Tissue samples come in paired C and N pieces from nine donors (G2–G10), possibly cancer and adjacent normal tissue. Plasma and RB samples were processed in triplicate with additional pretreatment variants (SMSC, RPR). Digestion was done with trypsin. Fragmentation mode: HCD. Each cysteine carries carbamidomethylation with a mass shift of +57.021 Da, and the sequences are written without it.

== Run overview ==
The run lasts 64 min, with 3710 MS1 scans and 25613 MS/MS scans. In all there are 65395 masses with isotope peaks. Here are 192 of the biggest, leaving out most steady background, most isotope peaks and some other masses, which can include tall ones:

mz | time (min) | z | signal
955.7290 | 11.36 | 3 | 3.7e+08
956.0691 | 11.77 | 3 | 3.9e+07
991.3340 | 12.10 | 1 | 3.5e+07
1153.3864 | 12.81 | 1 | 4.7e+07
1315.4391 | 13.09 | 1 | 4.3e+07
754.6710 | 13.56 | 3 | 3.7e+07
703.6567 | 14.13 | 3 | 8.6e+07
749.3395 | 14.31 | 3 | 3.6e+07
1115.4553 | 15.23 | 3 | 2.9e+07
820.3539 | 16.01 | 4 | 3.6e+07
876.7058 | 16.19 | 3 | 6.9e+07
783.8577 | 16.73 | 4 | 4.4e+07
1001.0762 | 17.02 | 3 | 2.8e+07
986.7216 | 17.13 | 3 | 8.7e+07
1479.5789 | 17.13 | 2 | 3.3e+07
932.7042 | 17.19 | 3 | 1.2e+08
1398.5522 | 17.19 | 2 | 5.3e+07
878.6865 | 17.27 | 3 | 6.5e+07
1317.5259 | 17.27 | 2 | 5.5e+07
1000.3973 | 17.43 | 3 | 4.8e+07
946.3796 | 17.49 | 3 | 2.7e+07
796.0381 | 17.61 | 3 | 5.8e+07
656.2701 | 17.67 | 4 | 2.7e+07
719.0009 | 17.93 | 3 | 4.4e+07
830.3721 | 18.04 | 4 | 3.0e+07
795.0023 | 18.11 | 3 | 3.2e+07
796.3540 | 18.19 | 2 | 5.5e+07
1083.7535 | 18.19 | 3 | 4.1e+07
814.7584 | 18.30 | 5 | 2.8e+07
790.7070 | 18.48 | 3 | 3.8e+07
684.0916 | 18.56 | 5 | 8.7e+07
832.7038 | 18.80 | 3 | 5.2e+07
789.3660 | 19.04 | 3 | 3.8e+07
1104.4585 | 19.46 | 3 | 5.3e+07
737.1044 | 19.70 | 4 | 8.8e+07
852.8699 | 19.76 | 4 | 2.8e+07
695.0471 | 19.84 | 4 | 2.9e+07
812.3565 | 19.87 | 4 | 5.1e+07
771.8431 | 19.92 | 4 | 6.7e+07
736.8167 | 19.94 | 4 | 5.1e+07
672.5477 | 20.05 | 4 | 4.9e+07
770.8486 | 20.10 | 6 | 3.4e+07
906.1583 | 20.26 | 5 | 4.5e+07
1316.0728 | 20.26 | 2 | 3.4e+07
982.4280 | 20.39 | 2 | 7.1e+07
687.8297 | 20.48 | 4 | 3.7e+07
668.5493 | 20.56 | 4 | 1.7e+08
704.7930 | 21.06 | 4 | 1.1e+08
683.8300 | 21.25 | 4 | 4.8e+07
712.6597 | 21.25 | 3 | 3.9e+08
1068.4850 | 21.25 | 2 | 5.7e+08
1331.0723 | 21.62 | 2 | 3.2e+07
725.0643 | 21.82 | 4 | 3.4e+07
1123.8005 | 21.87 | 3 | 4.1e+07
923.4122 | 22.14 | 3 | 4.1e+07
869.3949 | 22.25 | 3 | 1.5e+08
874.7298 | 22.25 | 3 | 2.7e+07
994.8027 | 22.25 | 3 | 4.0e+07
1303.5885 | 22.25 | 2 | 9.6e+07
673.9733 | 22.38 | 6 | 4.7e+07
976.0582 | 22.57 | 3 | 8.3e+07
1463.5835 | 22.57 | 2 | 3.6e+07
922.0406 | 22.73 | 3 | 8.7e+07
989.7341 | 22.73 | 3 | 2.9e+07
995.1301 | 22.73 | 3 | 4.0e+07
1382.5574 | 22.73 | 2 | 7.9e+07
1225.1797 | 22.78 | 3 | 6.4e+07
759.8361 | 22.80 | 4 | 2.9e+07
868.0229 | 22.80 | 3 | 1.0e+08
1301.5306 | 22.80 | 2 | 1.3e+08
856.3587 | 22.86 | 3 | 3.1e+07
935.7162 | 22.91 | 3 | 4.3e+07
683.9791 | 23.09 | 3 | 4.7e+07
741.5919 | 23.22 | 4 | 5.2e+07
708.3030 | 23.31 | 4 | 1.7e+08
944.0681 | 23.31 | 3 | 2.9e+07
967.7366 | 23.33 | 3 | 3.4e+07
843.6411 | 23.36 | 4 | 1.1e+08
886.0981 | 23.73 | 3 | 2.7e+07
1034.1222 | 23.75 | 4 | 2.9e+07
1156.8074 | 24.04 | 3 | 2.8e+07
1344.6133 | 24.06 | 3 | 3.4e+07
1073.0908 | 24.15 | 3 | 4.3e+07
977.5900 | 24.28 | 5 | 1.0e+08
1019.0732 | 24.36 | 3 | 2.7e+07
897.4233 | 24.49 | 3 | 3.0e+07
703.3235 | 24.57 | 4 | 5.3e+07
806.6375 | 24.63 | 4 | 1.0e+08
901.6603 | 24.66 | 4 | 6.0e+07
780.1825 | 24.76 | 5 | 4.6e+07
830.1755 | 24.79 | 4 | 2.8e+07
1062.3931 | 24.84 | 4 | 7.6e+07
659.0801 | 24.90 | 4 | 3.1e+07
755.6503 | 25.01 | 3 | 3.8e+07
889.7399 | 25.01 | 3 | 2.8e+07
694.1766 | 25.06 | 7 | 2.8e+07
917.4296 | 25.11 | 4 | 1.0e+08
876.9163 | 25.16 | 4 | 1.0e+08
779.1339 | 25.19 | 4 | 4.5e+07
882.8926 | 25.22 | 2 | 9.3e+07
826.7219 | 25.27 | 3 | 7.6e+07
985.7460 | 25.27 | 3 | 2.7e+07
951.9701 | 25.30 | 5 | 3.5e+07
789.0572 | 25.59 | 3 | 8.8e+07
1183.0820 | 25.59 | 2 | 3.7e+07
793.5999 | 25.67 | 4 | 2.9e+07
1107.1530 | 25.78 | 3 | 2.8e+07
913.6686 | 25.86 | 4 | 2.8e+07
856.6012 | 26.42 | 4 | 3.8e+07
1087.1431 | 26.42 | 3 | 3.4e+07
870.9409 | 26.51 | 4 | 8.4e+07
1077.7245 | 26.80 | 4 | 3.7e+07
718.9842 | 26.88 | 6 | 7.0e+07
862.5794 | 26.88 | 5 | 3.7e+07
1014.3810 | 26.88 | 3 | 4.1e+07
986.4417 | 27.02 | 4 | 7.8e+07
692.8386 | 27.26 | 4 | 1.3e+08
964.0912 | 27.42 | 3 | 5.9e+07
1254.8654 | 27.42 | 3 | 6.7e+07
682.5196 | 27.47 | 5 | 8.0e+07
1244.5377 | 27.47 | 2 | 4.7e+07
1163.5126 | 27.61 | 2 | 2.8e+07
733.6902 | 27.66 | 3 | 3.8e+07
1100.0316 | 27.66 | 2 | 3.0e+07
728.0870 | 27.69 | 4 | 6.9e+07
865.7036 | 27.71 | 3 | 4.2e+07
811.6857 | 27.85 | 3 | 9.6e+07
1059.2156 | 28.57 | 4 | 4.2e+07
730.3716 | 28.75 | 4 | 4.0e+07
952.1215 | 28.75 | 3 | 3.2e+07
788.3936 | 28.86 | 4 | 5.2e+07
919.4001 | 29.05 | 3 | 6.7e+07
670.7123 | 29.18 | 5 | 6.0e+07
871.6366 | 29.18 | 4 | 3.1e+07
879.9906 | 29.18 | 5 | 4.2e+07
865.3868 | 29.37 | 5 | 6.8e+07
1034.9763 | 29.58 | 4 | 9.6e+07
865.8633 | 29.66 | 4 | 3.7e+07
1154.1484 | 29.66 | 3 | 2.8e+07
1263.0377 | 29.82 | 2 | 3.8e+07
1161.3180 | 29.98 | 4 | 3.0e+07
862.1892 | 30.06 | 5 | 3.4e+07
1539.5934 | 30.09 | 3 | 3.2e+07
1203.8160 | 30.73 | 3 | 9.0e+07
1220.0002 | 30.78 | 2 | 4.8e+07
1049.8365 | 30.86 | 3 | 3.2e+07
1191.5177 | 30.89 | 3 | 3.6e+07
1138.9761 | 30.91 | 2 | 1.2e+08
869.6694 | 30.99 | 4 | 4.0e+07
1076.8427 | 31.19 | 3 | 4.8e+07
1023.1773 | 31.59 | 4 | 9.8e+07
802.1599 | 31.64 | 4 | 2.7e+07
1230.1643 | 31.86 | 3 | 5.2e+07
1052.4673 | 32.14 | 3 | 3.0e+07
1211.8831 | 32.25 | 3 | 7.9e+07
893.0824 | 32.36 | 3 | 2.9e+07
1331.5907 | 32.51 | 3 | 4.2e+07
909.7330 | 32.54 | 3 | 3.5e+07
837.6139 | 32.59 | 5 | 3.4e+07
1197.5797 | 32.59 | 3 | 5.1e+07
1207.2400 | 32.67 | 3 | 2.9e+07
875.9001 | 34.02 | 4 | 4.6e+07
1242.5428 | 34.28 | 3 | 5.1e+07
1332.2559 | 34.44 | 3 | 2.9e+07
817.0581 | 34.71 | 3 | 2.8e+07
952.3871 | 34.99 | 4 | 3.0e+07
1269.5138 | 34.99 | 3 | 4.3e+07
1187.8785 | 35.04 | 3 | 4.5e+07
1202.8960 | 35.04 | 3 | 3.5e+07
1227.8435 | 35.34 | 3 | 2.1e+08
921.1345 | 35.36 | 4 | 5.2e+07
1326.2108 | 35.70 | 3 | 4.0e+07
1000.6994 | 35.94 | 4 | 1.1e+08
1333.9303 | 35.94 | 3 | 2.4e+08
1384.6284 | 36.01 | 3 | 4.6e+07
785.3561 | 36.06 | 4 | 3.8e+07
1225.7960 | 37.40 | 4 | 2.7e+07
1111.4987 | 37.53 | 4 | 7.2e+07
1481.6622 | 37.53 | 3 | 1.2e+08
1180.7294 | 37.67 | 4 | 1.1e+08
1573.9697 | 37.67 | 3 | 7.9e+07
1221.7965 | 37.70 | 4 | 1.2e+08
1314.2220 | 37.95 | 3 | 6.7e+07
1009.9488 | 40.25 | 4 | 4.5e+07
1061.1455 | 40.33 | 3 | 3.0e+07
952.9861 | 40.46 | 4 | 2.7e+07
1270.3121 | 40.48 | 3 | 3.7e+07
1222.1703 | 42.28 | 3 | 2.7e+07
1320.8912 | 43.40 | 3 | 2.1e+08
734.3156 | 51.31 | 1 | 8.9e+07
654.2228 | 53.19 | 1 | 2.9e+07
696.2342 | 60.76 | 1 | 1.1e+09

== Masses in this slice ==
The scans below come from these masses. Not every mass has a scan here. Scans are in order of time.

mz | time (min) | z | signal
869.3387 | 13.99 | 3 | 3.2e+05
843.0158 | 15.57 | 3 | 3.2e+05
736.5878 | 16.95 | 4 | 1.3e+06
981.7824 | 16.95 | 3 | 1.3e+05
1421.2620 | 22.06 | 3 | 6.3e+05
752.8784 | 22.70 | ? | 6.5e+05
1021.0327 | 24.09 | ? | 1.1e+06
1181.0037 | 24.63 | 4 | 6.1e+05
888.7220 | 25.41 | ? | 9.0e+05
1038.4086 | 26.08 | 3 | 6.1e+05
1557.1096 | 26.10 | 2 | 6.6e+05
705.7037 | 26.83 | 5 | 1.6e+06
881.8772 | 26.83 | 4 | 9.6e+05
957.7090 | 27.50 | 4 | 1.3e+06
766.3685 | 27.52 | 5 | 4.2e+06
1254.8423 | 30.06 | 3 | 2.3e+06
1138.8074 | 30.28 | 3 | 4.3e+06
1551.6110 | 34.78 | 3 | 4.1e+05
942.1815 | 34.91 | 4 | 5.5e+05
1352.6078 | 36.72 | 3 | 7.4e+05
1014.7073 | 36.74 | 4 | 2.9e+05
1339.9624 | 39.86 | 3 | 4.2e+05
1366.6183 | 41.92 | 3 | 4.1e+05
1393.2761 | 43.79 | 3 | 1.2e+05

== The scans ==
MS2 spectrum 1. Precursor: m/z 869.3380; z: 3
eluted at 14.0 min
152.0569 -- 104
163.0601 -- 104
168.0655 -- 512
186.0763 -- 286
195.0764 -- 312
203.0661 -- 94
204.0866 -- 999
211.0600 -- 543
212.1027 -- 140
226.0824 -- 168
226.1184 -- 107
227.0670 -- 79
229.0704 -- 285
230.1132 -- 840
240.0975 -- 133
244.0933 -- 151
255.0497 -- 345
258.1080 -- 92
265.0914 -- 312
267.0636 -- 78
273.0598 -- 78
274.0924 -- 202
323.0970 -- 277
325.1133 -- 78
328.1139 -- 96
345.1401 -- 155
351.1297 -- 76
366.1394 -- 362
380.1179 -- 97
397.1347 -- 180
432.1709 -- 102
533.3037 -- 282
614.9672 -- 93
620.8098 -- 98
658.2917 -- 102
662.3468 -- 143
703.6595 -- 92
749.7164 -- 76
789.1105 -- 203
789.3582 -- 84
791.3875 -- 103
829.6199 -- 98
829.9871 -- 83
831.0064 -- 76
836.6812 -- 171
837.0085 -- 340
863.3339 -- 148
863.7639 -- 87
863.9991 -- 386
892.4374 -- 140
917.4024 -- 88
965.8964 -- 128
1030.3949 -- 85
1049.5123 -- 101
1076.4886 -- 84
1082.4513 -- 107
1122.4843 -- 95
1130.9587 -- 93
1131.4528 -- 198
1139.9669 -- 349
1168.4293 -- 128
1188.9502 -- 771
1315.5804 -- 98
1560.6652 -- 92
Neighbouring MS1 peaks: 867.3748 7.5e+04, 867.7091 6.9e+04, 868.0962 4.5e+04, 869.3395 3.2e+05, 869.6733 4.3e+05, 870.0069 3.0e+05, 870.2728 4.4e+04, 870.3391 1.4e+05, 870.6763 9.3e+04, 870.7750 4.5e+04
Ranking:
* TQDSDENEQEQQS[+79.9663]DTEEGSNKK | 90%
Matched peaks:
533.3037 → y5
662.3468 → y6 +E
791.3875 → y7 +E
892.4374 → y8 +T
1188.9502 → y20^2
230.1132 → b2 +TQ
345.1401 → b3 +D
432.1709 → b4 +S
1076.4886 → y10-H3PO4
1082.4513 → y19-H3PO4^2
1139.9669 → y20-H3PO4^2
212.1027 → b2-H2O
328.1139 → b3-NH3
836.6812 → p-H3PO4^3
863.3339 → p-H2O^3
837.0085 → p-H3PO4^3 isotope

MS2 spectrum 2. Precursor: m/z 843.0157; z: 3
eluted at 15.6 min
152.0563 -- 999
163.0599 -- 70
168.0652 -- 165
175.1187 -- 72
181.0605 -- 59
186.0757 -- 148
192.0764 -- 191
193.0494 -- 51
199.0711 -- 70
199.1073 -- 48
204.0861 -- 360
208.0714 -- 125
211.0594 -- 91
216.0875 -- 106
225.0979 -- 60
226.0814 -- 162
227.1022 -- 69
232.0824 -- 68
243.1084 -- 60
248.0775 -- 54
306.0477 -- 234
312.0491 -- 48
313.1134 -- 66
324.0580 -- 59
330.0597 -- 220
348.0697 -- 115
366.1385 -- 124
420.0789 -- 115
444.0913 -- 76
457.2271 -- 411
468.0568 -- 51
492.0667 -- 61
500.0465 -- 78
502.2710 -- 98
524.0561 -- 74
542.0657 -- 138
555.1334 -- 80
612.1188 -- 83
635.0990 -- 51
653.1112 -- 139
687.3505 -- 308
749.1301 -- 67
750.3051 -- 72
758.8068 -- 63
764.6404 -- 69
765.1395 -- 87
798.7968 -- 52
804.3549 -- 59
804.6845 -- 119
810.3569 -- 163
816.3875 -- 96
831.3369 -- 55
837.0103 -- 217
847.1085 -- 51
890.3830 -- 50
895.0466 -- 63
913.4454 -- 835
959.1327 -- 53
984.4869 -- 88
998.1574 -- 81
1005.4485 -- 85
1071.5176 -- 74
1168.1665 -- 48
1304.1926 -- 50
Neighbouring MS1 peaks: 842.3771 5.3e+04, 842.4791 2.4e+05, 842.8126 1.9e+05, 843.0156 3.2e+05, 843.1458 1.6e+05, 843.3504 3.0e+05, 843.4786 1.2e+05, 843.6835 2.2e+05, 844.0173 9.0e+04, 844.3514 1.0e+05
Ranking:
* QNSES[+79.9663]GEKNEGSESAPEGQAQQR | 55%
* QNSESGEKNEGS[+79.9663]ESAPEGQAQQR | 30%
* QNS[+79.9663]ESGEKNEGSESAPEGQAQQR | 5%
These differ only in where the modification sits.
Matched peaks, taking the likeliest candidate:
175.1187 → y1 +R
502.2710 → y4 +AQQ
687.3505 → y6 +GQ
816.3875 → y7 +E
913.4454 → y8 +P
457.2271 → y8^2
984.4869 → y9 +A
1071.5176 → y10 +S
243.1084 → b2 +QN
225.0979 → b2-H2O
226.0814 → b2-NH3
313.1134 → b3-NH3
758.8068 → b15-H3PO4^2
798.7968 → b15-H2O^2
810.3569 → p-H3PO4^3
837.0103 → p-H2O^3

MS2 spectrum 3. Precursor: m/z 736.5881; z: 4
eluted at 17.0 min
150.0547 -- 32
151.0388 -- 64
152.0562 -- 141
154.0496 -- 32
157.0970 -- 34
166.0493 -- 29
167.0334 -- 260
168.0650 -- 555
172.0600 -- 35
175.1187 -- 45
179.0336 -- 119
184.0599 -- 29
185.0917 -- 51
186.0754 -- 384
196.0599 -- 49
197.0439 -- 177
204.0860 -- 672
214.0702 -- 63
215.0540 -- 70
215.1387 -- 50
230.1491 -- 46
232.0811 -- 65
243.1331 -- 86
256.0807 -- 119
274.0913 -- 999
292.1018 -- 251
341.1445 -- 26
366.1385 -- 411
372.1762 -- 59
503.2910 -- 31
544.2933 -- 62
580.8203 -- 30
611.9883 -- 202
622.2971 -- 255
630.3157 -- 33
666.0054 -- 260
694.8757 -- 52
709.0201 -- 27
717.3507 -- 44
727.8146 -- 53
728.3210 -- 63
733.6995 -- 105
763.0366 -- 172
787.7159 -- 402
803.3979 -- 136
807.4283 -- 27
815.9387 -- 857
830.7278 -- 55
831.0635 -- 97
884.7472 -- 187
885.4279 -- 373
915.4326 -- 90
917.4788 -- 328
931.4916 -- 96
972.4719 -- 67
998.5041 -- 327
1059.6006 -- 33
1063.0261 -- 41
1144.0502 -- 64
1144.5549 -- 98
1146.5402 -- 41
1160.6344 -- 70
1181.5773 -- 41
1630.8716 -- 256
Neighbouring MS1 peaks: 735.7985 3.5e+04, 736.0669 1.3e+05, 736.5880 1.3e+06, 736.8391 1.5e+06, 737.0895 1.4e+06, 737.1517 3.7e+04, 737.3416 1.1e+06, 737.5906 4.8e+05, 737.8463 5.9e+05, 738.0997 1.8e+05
Ranking:
* IEEVTKKGNEAVASR with O-linked sugar of composition HexNAc2Hex2NeuAc2 (+1312.455 Da) (unlocalised) | 90%
Matched peaks:
175.1187 → y1 +R
503.2910 → y5
803.3979 → y8 +GNE
931.4916 → y9 +K
1160.6344 → y11 +TK
580.8203 → y11^2
694.8757 → y13^2 +EV
243.1331 → b2 +IE
372.1762 → b3 +E
215.1387 → a2
168.0650 → HexNAc-2H2O oxonium
186.0754 → HexNAc-H2O oxonium
204.0860 → HexNAc oxonium
274.0913 → NeuAc-H2O oxonium
292.1018 → NeuAc oxonium
366.1385 → HexHexNAc oxonium
544.2933 → Y0^3
611.9883 → Y1^3
815.9387 → Y0^2
917.4788 → Y1^2
1630.8716 → Y0
230.1491 → internal TK

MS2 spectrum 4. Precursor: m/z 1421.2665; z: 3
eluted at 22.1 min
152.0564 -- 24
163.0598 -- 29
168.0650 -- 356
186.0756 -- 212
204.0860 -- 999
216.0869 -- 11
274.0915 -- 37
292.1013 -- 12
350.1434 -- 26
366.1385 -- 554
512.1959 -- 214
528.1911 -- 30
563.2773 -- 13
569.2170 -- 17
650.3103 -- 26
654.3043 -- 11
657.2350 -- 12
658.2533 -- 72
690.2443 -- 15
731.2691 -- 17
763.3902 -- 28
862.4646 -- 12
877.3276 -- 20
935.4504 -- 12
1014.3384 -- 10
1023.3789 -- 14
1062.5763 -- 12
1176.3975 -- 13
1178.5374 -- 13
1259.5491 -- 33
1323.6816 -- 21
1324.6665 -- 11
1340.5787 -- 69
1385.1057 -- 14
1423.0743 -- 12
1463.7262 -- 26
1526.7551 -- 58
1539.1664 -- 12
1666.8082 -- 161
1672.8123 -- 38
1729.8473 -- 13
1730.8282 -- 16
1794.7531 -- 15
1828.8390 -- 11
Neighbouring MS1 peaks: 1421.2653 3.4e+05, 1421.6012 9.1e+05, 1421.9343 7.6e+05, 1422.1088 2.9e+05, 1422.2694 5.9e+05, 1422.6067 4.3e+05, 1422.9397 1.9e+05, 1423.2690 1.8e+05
Ranking:
* SENASLVLSSSNQK carrying about 2798 Da of N-glycan of unsettled composition | 90%
Matched peaks:
563.2773 → y5
650.3103 → y6 +S
763.3902 → y7 +L
862.4646 → y8 +V
1062.5763 → y10 +SL
168.0650 → HexNAc-2H2O oxonium
186.0756 → HexNAc-H2O oxonium
204.0860 → HexNAc oxonium
274.0915 → NeuAc-H2O oxonium
292.1013 → NeuAc oxonium
366.1385 → HexHexNAc oxonium
512.1959 → HexHexNAcFuc oxonium
528.1911 → Hex2HexNAc oxonium
657.2350 → HexHexNAcNeuAc oxonium
935.4504 → Y2^2
1178.5374 → Y5^2
1463.7262 → Y0
1666.8082 → Y1

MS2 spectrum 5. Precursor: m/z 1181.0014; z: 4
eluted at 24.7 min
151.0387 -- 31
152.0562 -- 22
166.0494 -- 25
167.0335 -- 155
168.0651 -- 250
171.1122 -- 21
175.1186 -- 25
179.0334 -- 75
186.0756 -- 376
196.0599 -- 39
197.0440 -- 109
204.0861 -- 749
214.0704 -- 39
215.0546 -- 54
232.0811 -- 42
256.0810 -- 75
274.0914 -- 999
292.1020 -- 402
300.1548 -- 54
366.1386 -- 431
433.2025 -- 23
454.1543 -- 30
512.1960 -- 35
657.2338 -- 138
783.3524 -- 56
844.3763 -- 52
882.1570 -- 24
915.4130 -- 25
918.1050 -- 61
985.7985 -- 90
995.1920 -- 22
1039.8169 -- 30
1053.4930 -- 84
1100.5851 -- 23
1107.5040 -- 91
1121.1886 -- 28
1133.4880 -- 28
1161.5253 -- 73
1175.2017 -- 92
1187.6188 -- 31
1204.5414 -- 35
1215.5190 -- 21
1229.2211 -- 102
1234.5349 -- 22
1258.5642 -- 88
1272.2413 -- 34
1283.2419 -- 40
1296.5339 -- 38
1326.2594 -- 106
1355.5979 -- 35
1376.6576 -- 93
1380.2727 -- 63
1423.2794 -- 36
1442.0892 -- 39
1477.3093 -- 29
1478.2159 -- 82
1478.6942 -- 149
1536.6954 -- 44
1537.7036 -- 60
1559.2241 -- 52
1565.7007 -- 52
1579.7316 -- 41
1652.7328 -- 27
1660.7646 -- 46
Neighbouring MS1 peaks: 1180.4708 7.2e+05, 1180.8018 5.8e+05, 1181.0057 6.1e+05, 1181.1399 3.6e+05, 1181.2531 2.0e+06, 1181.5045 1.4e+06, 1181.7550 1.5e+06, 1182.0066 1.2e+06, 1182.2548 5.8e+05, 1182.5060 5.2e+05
Ranking:
* IGEIKEETTVSPPHTSMAPAQDEER with O-linked sugar of composition HexNAc3Hex3NeuAc3 (+1968.683 Da); the site is not settled | 90%
Matched peaks:
175.1186 → y1 +R
433.2025 → y3 +EE
844.3763 → y7
915.4130 → y8 +A
1133.4880 → y10 +SM
1234.5349 → y11 +T
1565.7007 → y14 +PPH
783.3524 → y14^2
1652.7328 → y15 +S
171.1122 → b2 +IG
300.1548 → b3 +E
1100.5851 → b10
1187.6188 → b11 +S
1161.5253 → y21-H2O^2
168.0651 → HexNAc-2H2O oxonium
186.0756 → HexNAc-H2O oxonium
204.0861 → HexNAc oxonium
274.0914 → NeuAc-H2O oxonium
292.1020 → NeuAc oxonium
366.1386 → HexHexNAc oxonium
657.2338 → HexHexNAcNeuAc oxonium
918.1050 → Y0^3
985.7985 → Y1^3
1376.6576 → Y0^2

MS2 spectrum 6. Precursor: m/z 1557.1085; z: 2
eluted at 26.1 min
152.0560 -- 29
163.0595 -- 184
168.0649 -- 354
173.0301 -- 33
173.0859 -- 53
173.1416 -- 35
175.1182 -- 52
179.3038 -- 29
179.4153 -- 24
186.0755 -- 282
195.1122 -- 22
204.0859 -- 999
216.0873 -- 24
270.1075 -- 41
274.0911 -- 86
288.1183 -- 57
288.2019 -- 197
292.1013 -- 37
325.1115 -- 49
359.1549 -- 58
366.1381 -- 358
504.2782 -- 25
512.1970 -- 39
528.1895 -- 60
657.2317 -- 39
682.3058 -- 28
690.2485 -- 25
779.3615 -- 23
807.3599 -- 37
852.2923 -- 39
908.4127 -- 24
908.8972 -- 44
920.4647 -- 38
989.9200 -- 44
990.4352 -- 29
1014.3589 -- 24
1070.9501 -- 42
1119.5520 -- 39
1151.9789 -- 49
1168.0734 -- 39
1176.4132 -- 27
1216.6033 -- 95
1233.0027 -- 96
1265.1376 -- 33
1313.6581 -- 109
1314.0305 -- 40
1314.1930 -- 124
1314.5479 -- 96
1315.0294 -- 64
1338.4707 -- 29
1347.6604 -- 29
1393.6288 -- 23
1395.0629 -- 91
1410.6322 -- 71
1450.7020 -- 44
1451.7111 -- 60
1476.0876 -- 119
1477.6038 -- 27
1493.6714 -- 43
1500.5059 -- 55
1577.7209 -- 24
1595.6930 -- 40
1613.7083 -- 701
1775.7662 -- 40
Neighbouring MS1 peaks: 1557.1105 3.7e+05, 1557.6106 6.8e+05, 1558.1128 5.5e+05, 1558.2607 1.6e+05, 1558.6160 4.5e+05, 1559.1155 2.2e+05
Ranking:
* MSVCTDNVTDLR carrying about 1703 Da of N-glycan of unsettled composition | 90%
Matched peaks:
175.1182 → y1 +R
288.2019 → y2 +L
504.2782 → y4 +TD
168.0649 → HexNAc-2H2O oxonium
186.0755 → HexNAc-H2O oxonium
204.0859 → HexNAc oxonium
366.1381 → HexHexNAc oxonium
528.1895 → Hex2HexNAc oxonium
807.3599 → Y1^2
908.8972 → Y2^2
989.9200 → Y3^2
1070.9501 → Y4^2
1151.9789 → Y5^2
1410.6322 → Y0
1613.7083 → Y1

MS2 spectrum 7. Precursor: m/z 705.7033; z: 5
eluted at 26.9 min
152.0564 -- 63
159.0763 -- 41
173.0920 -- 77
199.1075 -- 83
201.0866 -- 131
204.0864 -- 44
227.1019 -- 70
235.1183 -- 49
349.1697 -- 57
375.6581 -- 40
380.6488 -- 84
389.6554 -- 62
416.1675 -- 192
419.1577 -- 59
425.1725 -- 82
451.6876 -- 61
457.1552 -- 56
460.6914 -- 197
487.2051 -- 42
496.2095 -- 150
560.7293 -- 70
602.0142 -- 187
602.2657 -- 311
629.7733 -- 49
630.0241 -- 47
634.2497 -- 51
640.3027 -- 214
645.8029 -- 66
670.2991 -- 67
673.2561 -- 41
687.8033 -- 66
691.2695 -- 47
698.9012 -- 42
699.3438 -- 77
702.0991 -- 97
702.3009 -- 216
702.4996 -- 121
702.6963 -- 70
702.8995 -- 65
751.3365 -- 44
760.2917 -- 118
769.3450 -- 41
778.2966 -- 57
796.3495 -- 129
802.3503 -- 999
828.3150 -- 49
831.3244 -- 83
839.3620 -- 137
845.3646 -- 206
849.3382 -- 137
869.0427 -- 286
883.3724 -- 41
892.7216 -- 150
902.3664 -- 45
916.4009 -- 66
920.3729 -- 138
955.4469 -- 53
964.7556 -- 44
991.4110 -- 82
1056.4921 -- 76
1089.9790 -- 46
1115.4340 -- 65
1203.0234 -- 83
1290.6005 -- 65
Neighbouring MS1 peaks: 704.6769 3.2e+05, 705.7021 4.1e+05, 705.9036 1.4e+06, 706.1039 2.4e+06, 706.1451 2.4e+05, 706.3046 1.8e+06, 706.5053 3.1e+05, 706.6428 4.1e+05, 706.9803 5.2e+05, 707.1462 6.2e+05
Ranking:
* MGTESQGSAAAEPEDDSFHWTPHTSVEPGHSDK | 90%
Matched peaks:
349.1697 → y3 +SDK
640.3027 → y6 +PGH
769.3450 → y7 +E
955.4469 → y9 +SV
1056.4921 → y10 +T
1290.6005 → y12 +PH
645.8029 → y12^2
1089.9790 → y19^2
1203.0234 → y21^2 +PE
802.3503 → y21^3
845.3646 → y22^3 +E
869.0427 → y23^3 +A
892.7216 → y24^3 +A
916.4009 → y25^3 +A
419.1577 → b4
634.2497 → b6 +SQ
691.2695 → b7 +G
778.2966 → b8 +S
849.3382 → b9 +A
920.3729 → b10 +A
991.4110 → b11 +A
751.3365 → y7-H2O
673.2561 → b7-H2O
760.2917 → b8-H2O
831.3244 → b9-H2O
902.3664 → b10-H2O
702.0991 → p-H2O^5
702.3009 → p-NH3^5
159.0763 → internal GT
173.0920 → internal AE-CO
199.1075 → internal TP
201.0866 → internal AE
227.1019 → internal EP
235.1183 → internal PH
457.1552 → internal PEDD
702.4996 → p-NH3^5 isotope
702.6963 → p-NH3^5 2nd isotope
702.8995 → p-NH3^5 3rd isotope

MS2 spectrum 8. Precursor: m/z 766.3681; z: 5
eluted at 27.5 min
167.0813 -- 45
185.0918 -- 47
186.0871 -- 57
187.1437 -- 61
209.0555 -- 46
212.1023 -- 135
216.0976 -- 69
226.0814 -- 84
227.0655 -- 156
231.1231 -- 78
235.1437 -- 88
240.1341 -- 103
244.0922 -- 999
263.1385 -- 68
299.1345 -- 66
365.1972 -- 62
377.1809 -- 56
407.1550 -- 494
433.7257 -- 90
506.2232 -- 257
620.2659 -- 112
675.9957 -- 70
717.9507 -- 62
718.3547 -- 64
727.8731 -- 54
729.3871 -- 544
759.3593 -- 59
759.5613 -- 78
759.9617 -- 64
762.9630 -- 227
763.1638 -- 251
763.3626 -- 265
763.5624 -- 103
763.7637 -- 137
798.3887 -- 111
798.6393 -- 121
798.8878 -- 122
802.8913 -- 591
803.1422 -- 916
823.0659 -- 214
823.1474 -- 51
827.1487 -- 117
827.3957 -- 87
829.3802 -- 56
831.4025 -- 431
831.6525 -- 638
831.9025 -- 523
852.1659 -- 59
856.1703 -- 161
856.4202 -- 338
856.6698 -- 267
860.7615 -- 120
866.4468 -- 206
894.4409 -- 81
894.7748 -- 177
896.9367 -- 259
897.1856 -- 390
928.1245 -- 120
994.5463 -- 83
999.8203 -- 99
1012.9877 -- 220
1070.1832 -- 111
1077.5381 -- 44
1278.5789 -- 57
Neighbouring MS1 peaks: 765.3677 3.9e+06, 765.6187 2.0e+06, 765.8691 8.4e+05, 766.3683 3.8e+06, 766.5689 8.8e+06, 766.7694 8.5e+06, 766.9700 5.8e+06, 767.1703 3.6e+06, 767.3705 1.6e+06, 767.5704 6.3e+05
Ranking:
* DQYVNPNSQTTLGQEKPSEQEMSEIKHPETINR | 99%
Matched peaks:
729.3871 → y6
365.1972 → y6^2
866.4468 → y7 +H
433.7257 → y7^2
994.5463 → y8 +K
727.8731 → y12^2
856.4202 → y14^2 +QE
1012.9877 → y17^2 +PSE
718.3547 → y18^3 +K
823.0659 → y21^3 +GQE
860.7615 → y22^3 +L
894.4409 → y23^3 +T
928.1245 → y24^3 +T
999.8203 → y26^3 +SQ
1070.1832 → y28^3 +PN
244.0922 → b2 +DQ
407.1550 → b3 +Y
506.2232 → b4 +V
620.2659 → b5 +N
226.0814 → b2-H2O
227.0655 → b2-NH3
216.0976 → a2
762.9630 → p-NH3^5
167.0813 → internal PS-H2O
185.0918 → internal PS
186.0871 → internal GQ
212.1023 → internal NP
235.1437 → internal YV-CO
263.1385 → internal YV
299.1345 → internal PNS
377.1809 → internal YVN
763.1638 → p-NH3^5 isotope
763.3626 → p-NH3^5 2nd isotope
763.5624 → p-NH3^5 3rd isotope
894.7748 → y23^3 isotope

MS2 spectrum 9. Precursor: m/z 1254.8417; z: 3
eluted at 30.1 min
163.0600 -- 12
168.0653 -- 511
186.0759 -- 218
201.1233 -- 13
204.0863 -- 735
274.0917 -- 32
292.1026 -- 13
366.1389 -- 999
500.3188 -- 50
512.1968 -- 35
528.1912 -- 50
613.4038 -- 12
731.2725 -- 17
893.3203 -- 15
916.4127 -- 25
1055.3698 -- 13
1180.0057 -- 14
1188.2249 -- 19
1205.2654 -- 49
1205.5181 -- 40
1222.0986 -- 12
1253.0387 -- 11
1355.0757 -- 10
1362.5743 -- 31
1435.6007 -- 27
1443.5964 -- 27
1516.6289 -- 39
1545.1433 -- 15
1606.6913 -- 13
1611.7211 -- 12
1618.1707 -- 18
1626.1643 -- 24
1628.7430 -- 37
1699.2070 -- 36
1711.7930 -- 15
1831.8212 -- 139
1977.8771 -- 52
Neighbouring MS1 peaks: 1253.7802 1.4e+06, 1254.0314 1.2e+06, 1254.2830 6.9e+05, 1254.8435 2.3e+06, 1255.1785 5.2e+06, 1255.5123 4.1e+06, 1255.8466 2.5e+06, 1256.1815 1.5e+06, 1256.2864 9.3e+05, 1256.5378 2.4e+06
Ranking: unidentified

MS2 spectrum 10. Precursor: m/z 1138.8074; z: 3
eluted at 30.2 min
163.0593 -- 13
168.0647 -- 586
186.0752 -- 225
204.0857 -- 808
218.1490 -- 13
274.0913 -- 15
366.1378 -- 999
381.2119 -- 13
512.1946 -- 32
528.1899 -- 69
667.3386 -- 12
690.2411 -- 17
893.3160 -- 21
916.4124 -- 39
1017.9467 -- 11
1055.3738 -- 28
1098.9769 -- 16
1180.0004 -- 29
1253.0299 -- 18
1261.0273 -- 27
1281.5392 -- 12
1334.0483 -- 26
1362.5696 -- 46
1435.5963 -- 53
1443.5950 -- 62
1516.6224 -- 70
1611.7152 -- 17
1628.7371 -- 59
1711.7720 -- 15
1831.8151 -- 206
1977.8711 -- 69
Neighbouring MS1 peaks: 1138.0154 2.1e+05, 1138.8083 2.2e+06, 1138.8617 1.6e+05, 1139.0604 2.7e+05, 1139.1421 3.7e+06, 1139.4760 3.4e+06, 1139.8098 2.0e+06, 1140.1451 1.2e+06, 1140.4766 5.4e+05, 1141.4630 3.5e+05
Ranking:
* VDLEDFENNTAYAK plus an N-glycan near 1785 Da; its composition is open, taking the precursor as the M+1 isotope peak | 90%
Matched peaks:
218.1490 → y2 +AK
381.2119 → y3 +Y
667.3386 → y6 +NTA
168.0647 → HexNAc-2H2O oxonium
186.0752 → HexNAc-H2O oxonium
204.0857 → HexNAc oxonium
366.1378 → HexHexNAc oxonium
528.1899 → Hex2HexNAc oxonium
916.4124 → Y1^2
1017.9467 → Y2^2
1098.9769 → Y3^2
1180.0004 → Y4^2
1261.0273 → Y5^2
1628.7371 → Y0
1831.8151 → Y1

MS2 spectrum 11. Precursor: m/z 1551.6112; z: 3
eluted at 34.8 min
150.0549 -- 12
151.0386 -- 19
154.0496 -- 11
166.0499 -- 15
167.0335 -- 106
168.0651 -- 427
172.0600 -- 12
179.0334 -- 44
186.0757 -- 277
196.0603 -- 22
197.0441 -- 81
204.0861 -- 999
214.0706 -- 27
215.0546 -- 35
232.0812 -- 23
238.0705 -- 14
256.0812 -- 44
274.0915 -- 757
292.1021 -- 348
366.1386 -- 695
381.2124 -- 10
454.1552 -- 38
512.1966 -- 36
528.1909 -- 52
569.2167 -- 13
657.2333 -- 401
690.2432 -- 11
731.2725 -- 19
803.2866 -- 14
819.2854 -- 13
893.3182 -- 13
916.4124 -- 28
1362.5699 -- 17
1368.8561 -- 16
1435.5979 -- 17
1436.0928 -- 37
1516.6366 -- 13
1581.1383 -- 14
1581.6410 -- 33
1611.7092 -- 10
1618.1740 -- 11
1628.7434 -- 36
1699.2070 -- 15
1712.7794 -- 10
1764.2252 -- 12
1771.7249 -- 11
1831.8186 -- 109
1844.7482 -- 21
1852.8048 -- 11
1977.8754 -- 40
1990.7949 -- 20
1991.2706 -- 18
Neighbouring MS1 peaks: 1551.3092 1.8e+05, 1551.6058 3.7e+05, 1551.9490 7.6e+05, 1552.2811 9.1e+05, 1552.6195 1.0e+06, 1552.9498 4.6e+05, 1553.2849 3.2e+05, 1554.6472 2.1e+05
Ranking: unassigned

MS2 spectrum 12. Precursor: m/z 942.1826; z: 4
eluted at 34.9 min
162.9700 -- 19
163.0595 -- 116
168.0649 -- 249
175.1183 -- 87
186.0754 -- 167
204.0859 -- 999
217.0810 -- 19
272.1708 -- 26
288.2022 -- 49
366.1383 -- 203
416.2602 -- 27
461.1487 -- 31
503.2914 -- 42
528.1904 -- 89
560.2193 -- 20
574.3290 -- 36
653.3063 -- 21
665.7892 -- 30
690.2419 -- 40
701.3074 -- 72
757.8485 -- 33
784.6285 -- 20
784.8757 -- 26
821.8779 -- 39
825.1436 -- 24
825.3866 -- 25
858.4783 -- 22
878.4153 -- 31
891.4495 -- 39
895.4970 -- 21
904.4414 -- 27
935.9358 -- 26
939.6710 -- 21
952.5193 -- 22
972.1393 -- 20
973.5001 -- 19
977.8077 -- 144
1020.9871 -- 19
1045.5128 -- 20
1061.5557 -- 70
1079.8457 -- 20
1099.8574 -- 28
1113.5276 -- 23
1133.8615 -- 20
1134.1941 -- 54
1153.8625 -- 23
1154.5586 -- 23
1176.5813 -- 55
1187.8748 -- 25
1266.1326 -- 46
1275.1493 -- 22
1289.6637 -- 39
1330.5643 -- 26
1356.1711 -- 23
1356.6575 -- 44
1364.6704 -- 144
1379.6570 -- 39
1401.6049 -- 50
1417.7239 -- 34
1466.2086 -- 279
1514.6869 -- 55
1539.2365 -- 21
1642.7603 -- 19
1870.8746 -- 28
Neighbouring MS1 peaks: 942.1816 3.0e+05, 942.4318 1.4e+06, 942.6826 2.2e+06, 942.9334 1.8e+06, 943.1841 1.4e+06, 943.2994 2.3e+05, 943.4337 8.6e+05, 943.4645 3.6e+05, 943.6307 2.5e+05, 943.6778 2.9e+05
Ranking: no confident match

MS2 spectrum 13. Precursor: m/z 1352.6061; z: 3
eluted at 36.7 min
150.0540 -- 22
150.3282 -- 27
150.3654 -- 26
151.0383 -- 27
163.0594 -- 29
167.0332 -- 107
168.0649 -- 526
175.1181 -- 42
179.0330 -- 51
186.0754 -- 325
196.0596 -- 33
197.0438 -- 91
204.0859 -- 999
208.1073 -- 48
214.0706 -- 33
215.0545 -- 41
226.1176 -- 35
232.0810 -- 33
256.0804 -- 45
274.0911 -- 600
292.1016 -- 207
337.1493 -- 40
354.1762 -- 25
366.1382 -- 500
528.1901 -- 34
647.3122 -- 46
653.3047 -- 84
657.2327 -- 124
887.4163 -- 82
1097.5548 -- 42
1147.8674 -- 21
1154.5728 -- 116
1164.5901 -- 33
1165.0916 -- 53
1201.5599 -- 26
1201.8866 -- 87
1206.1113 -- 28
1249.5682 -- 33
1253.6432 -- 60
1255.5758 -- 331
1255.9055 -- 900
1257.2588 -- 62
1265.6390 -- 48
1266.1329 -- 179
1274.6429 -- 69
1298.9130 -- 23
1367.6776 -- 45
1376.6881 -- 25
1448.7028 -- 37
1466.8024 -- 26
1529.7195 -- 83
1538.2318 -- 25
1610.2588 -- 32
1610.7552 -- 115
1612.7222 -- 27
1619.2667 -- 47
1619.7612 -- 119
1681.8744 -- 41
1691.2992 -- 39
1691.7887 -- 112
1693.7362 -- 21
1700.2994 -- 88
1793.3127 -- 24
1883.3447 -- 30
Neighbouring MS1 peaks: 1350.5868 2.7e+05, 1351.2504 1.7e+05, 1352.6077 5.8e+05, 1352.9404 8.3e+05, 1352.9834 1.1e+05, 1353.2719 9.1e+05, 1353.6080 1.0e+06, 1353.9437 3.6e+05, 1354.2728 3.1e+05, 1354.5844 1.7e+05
Ranking:
* QPQPNVSELVVGPLPHPSYMR, glycosylated (about 1711 Da of glycan, composition uncertain) | 90%
Matched peaks:
175.1181 → y1 +R
653.3047 → y5
887.4163 → y7 +PH
1097.5548 → y9 +PL
1154.5728 → y10 +G
1253.6432 → y11 +V
1681.8744 → y15
226.1176 → b2 +QP
354.1762 → b3 +Q
208.1073 → b2-H2O
337.1493 → b3-NH3
647.3122 → b6-NH3
168.0649 → HexNAc-2H2O oxonium
186.0754 → HexNAc-H2O oxonium
204.0859 → HexNAc oxonium
274.0911 → NeuAc-H2O oxonium
292.1016 → NeuAc oxonium
366.1382 → HexHexNAc oxonium
528.1901 → Hex2HexNAc oxonium
657.2327 → HexHexNAcNeuAc oxonium
1274.6429 → Y1^2
1538.2318 → Y4^2
1619.2667 → Y5^2
1619.7612 → Y5^2 isotope

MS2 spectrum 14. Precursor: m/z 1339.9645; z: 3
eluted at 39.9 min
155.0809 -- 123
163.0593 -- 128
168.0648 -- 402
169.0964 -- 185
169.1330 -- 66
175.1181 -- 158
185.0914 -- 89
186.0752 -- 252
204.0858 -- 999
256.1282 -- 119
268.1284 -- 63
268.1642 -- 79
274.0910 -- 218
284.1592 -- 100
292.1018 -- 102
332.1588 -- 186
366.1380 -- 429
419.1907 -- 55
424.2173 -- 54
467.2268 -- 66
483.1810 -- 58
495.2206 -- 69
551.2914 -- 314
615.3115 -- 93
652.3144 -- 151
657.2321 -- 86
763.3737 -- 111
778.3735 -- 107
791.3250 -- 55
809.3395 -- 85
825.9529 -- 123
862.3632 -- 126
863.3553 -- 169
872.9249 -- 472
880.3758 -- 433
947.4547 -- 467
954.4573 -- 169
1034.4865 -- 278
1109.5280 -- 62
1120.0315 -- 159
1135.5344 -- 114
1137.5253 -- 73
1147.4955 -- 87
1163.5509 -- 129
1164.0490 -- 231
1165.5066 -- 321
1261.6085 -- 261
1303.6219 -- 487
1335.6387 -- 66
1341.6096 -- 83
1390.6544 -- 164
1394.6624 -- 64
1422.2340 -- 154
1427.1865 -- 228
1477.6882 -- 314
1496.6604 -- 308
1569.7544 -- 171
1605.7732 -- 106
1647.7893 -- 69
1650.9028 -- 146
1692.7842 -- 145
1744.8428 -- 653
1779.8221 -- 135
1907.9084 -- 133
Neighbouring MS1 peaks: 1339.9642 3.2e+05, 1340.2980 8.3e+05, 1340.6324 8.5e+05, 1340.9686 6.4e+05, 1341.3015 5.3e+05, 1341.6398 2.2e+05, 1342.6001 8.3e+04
Ranking:
* QSSASGYQAPSTPSFPVSPAYYPGLSSPATSPSPDSAAFR | 90%
Matched peaks:
175.1181 → y1 +R
551.2914 → y5
763.3737 → y7 +PD
947.4547 → y9 +PS
1034.4865 → y10 +S
1135.5344 → y11 +T
1303.6219 → y13 +PA
652.3144 → y13^2
1390.6544 → y14 +S
1477.6882 → y15 +S
1647.7893 → y17 +GL
1744.8428 → y18 +P
872.9249 → y18^2
1907.9084 → y19 +Y
954.4573 → y19^2
1120.0315 → y22^2 +PAY
1163.5509 → y23^2 +S
1261.6085 → y25^2 +PV
1427.1865 → y28^2 +PSF
1569.7544 → y31^2 +PST
809.3395 → b8
880.3758 → b9 +A
1165.5066 → b12 +PST
1496.6604 → b15 +PSF
1692.7842 → b17 +PV
1779.8221 → b18 +S
791.3250 → b8-H2O
862.3632 → b9-H2O
863.3553 → b9-NH3
1147.4955 → b12-H2O
155.0809 → internal PG
169.0964 → internal AP
185.0914 → internal PS
256.1282 → internal APS
268.1642 → internal PGL
284.1592 → internal PVS
332.1588 → internal PSF
419.1907 → internal SPAY
495.2206 → internal PAYY
615.3115 → internal PSFPVS
1164.0490 → y23^2 isotope

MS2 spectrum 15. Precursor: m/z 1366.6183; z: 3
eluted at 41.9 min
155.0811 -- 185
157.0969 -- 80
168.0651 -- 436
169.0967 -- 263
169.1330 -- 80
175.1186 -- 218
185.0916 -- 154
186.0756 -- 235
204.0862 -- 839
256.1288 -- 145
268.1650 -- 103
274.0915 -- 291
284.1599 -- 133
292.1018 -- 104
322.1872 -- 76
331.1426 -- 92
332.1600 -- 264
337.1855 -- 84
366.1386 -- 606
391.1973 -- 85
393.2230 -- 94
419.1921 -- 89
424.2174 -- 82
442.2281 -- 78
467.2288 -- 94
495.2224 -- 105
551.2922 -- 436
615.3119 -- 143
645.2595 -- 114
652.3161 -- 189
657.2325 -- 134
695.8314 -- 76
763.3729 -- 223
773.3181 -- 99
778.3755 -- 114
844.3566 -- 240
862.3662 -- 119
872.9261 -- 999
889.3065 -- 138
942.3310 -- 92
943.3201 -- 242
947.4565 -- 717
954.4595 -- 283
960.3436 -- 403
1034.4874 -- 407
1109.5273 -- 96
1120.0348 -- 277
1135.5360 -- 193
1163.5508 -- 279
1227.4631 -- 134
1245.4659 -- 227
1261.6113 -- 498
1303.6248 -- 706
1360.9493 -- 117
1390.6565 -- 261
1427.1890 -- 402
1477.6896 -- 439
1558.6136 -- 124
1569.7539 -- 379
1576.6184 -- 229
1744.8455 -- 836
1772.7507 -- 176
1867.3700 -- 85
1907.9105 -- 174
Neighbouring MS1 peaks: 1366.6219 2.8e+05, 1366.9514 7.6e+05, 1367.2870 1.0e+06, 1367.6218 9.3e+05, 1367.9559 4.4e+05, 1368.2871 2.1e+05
Compared with scan 14, the neutral mass is about 79.96 Da heavier. Shared peaks include that scan's y18^2, y19, y19^2, y22^2, y23^2, y25^2, y28^2 and y31^2. Shifted by that mass: that scan's b8 to 889.3065, b9 to 960.3436, b12 to 1245.4659, b15 to 1576.6184, b17 to 1772.7507.
Ranking:
* QSSASGY[+79.9663]QAPSTPSFPVSPAYYPGLSSPATSPSPDSAAFR | 80%
Matched peaks:
175.1186 → y1 +R
322.1872 → y2 +F
393.2230 → y3 +A
551.2922 → y5 +SA
763.3729 → y7 +PD
947.4565 → y9 +PS
1034.4874 → y10 +S
1135.5360 → y11 +T
1303.6248 → y13 +PA
652.3161 → y13^2
1390.6565 → y14 +S
695.8314 → y14^2
1477.6896 → y15 +S
1744.8455 → y18 +PGL
872.9261 → y18^2
1907.9105 → y19 +Y
954.4595 → y19^2
1120.0348 → y22^2 +PAY
1163.5508 → y23^2 +S
1261.6113 → y25^2 +PV
1427.1890 → y28^2 +PSF
1569.7539 → y31^2 +PST
889.3065 → b8
960.3436 → b9 +A
1245.4659 → b12 +PST
1576.6184 → b15 +PSF
1772.7507 → b17 +PV
942.3310 → b9-H2O
943.3201 → b9-NH3
1227.4631 → b12-H2O
1558.6136 → b15-H2O
1360.9493 → p-NH3^3
155.0811 → internal PG
157.0969 → internal PS-CO
169.0967 → internal AP
185.0916 → internal PS
256.1288 → internal APS
268.1650 → internal PGL
284.1599 → internal PVS
332.1600 → internal PSF
419.1921 → internal SPAY
442.2281 → internal PGLSS
495.2224 → internal PAYY
615.3119 → internal PSFPVS

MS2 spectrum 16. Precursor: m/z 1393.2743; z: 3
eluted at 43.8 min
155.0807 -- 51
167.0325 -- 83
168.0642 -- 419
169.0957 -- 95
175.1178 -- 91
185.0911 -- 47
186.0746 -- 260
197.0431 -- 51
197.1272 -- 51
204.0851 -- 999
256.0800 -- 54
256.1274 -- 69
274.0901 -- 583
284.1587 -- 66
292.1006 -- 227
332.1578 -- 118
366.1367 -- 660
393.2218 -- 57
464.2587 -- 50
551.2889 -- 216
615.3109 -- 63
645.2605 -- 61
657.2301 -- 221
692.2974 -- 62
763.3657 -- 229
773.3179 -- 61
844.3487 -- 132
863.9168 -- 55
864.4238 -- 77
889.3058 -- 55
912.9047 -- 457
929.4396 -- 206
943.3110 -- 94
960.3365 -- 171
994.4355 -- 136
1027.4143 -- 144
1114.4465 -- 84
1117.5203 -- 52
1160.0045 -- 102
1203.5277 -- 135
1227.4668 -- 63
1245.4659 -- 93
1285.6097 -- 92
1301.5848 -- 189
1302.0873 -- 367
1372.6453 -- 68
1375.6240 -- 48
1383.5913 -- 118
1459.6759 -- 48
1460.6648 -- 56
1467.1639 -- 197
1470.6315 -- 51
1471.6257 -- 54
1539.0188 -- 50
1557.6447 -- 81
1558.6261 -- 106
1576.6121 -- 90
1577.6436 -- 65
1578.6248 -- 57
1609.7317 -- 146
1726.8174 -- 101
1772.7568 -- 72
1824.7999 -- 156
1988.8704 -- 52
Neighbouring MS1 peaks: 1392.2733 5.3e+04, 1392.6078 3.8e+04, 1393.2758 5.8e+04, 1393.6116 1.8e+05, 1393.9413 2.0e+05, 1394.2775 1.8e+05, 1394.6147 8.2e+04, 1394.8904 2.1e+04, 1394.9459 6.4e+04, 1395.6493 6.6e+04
Ranking:
* QSSASGY[+79.9663]QAPSTPSFPVSPAYYPGLSSPATSPS[+79.9663]PDSAAFR | 45%
* QSS[+79.9663]ASGYQAPSTPSFPVSPAYYPGLSSPATSPS[+79.9663]PDSAAFR | 15%
* QS[+79.9663]SASGYQAPSTPSFPVSPAYYPGLSSPATSPS[+79.9663]PDSAAFR | 15%
* QSSAS[+79.9663]GYQAPSTPSFPVSPAYYPGLSSPATSPS[+79.9663]PDSAAFR | 15%
These differ only in where the modification sits.
Matched peaks, taking the likeliest candidate:
175.1178 → y1 +R
393.2218 → y3 +AF
464.2587 → y4 +A
551.2889 → y5 +S
763.3657 → y7 +PD
1027.4143 → y9 +PS[+79.9663]
1114.4465 → y10 +S
1383.5913 → y13 +PAT
692.2974 → y13^2
1557.6447 → y15 +SS
1824.7999 → y18 +PGL
912.9047 → y18^2
994.4355 → y19^2 +Y
1160.0045 → y22^2 +PAY
1203.5277 → y23^2 +S
1301.5848 → y25^2 +PV
1467.1639 → y28^2 +PSF
1609.7317 → y31^2 +PST
889.3058 → b8
960.3365 → b9 +A
1245.4659 → b12 +PST
1576.6121 → b15 +PSF
1772.7568 → b17 +PV
929.4396 → y9-H3PO4
1117.5203 → y11-H3PO4
1285.6097 → y13-H3PO4
1372.6453 → y14-H3PO4
1459.6759 → y15-H3PO4
1726.8174 → y18-H3PO4
863.9168 → y18-H3PO4^2
943.3110 → b9-NH3
1227.4668 → b12-H2O
1558.6261 → b15-H2O
155.0807 → internal PG
169.0957 → internal AP
185.0911 → internal PS
197.1272 → internal PV
256.1274 → internal APS
284.1587 → internal PVS
332.1578 → internal PSF
615.3109 → internal PSFPVS
864.4238 → y18-H3PO4^2 isotope
1302.0873 → y25^2 isotope

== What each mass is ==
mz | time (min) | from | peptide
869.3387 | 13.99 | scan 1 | TQDSDENEQEQQS[+79.9663]DTEEGSNKK
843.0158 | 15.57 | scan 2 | QNSES[+79.9663]GEKNEGSESAPEGQAQQR (site uncertain)
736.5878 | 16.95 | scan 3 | IEEVTKKGNEAVASR, carrying O-linked sugar of composition HexNAc2Hex2NeuAc2 (+1312.455 Da) at an undetermined site
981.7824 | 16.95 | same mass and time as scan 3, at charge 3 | IEEVTKKGNEAVASR + O-linked sugar of composition HexNAc2Hex2NeuAc2 (+1312.455 Da) (site open)
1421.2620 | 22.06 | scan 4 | SENASLVLSSSNQK, glycosylated (about 2798 Da of glycan, composition uncertain)
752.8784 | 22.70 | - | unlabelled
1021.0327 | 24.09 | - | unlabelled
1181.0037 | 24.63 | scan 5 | IGEIKEETTVSPPHTSMAPAQDEER plus O-linked sugar of composition HexNAc3Hex3NeuAc3 (+1968.683 Da), site not determined
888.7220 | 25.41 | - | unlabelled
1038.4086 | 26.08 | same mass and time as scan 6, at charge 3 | MSVCTDNVTDLR carrying about 1703 Da of N-glycan of unsettled composition
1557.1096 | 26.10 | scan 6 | MSVCTDNVTDLR with an N-glycan of about 1703 Da, composition not settled
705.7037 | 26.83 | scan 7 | MGTESQGSAAAEPEDDSFHWTPHTSVEPGHSDK
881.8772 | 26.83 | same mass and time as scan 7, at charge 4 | MGTESQGSAAAEPEDDSFHWTPHTSVEPGHSDK
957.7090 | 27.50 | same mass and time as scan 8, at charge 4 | DQYVNPNSQTTLGQEKPSEQEMSEIKHPETINR
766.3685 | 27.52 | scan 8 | DQYVNPNSQTTLGQEKPSEQEMSEIKHPETINR
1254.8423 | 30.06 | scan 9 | unlabelled
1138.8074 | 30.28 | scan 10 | VDLEDFENNTAYAK, glycosylated (about 1785 Da of glycan, composition uncertain), taking the precursor as the M+1 isotope peak
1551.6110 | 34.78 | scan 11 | unlabelled
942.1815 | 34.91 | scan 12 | unlabelled
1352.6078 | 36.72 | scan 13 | QPQPNVSELVVGPLPHPSYMR, glycosylated (about 1711 Da of glycan, composition uncertain)
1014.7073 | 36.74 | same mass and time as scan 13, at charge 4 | QPQPNVSELVVGPLPHPSYMR, glycosylated (about 1711 Da of glycan, composition uncertain)
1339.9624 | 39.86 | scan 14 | QSSASGYQAPSTPSFPVSPAYYPGLSSPATSPSPDSAAFR
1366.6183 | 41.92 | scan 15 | QSSASGY[+79.9663]QAPSTPSFPVSPAYYPGLSSPATSPSPDSAAFR (uncertain)
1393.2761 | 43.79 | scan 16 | QSSASGY[+79.9663]QAPSTPSFPVSPAYYPGLSSPATSPS[+79.9663]PDSAAFR (site uncertain)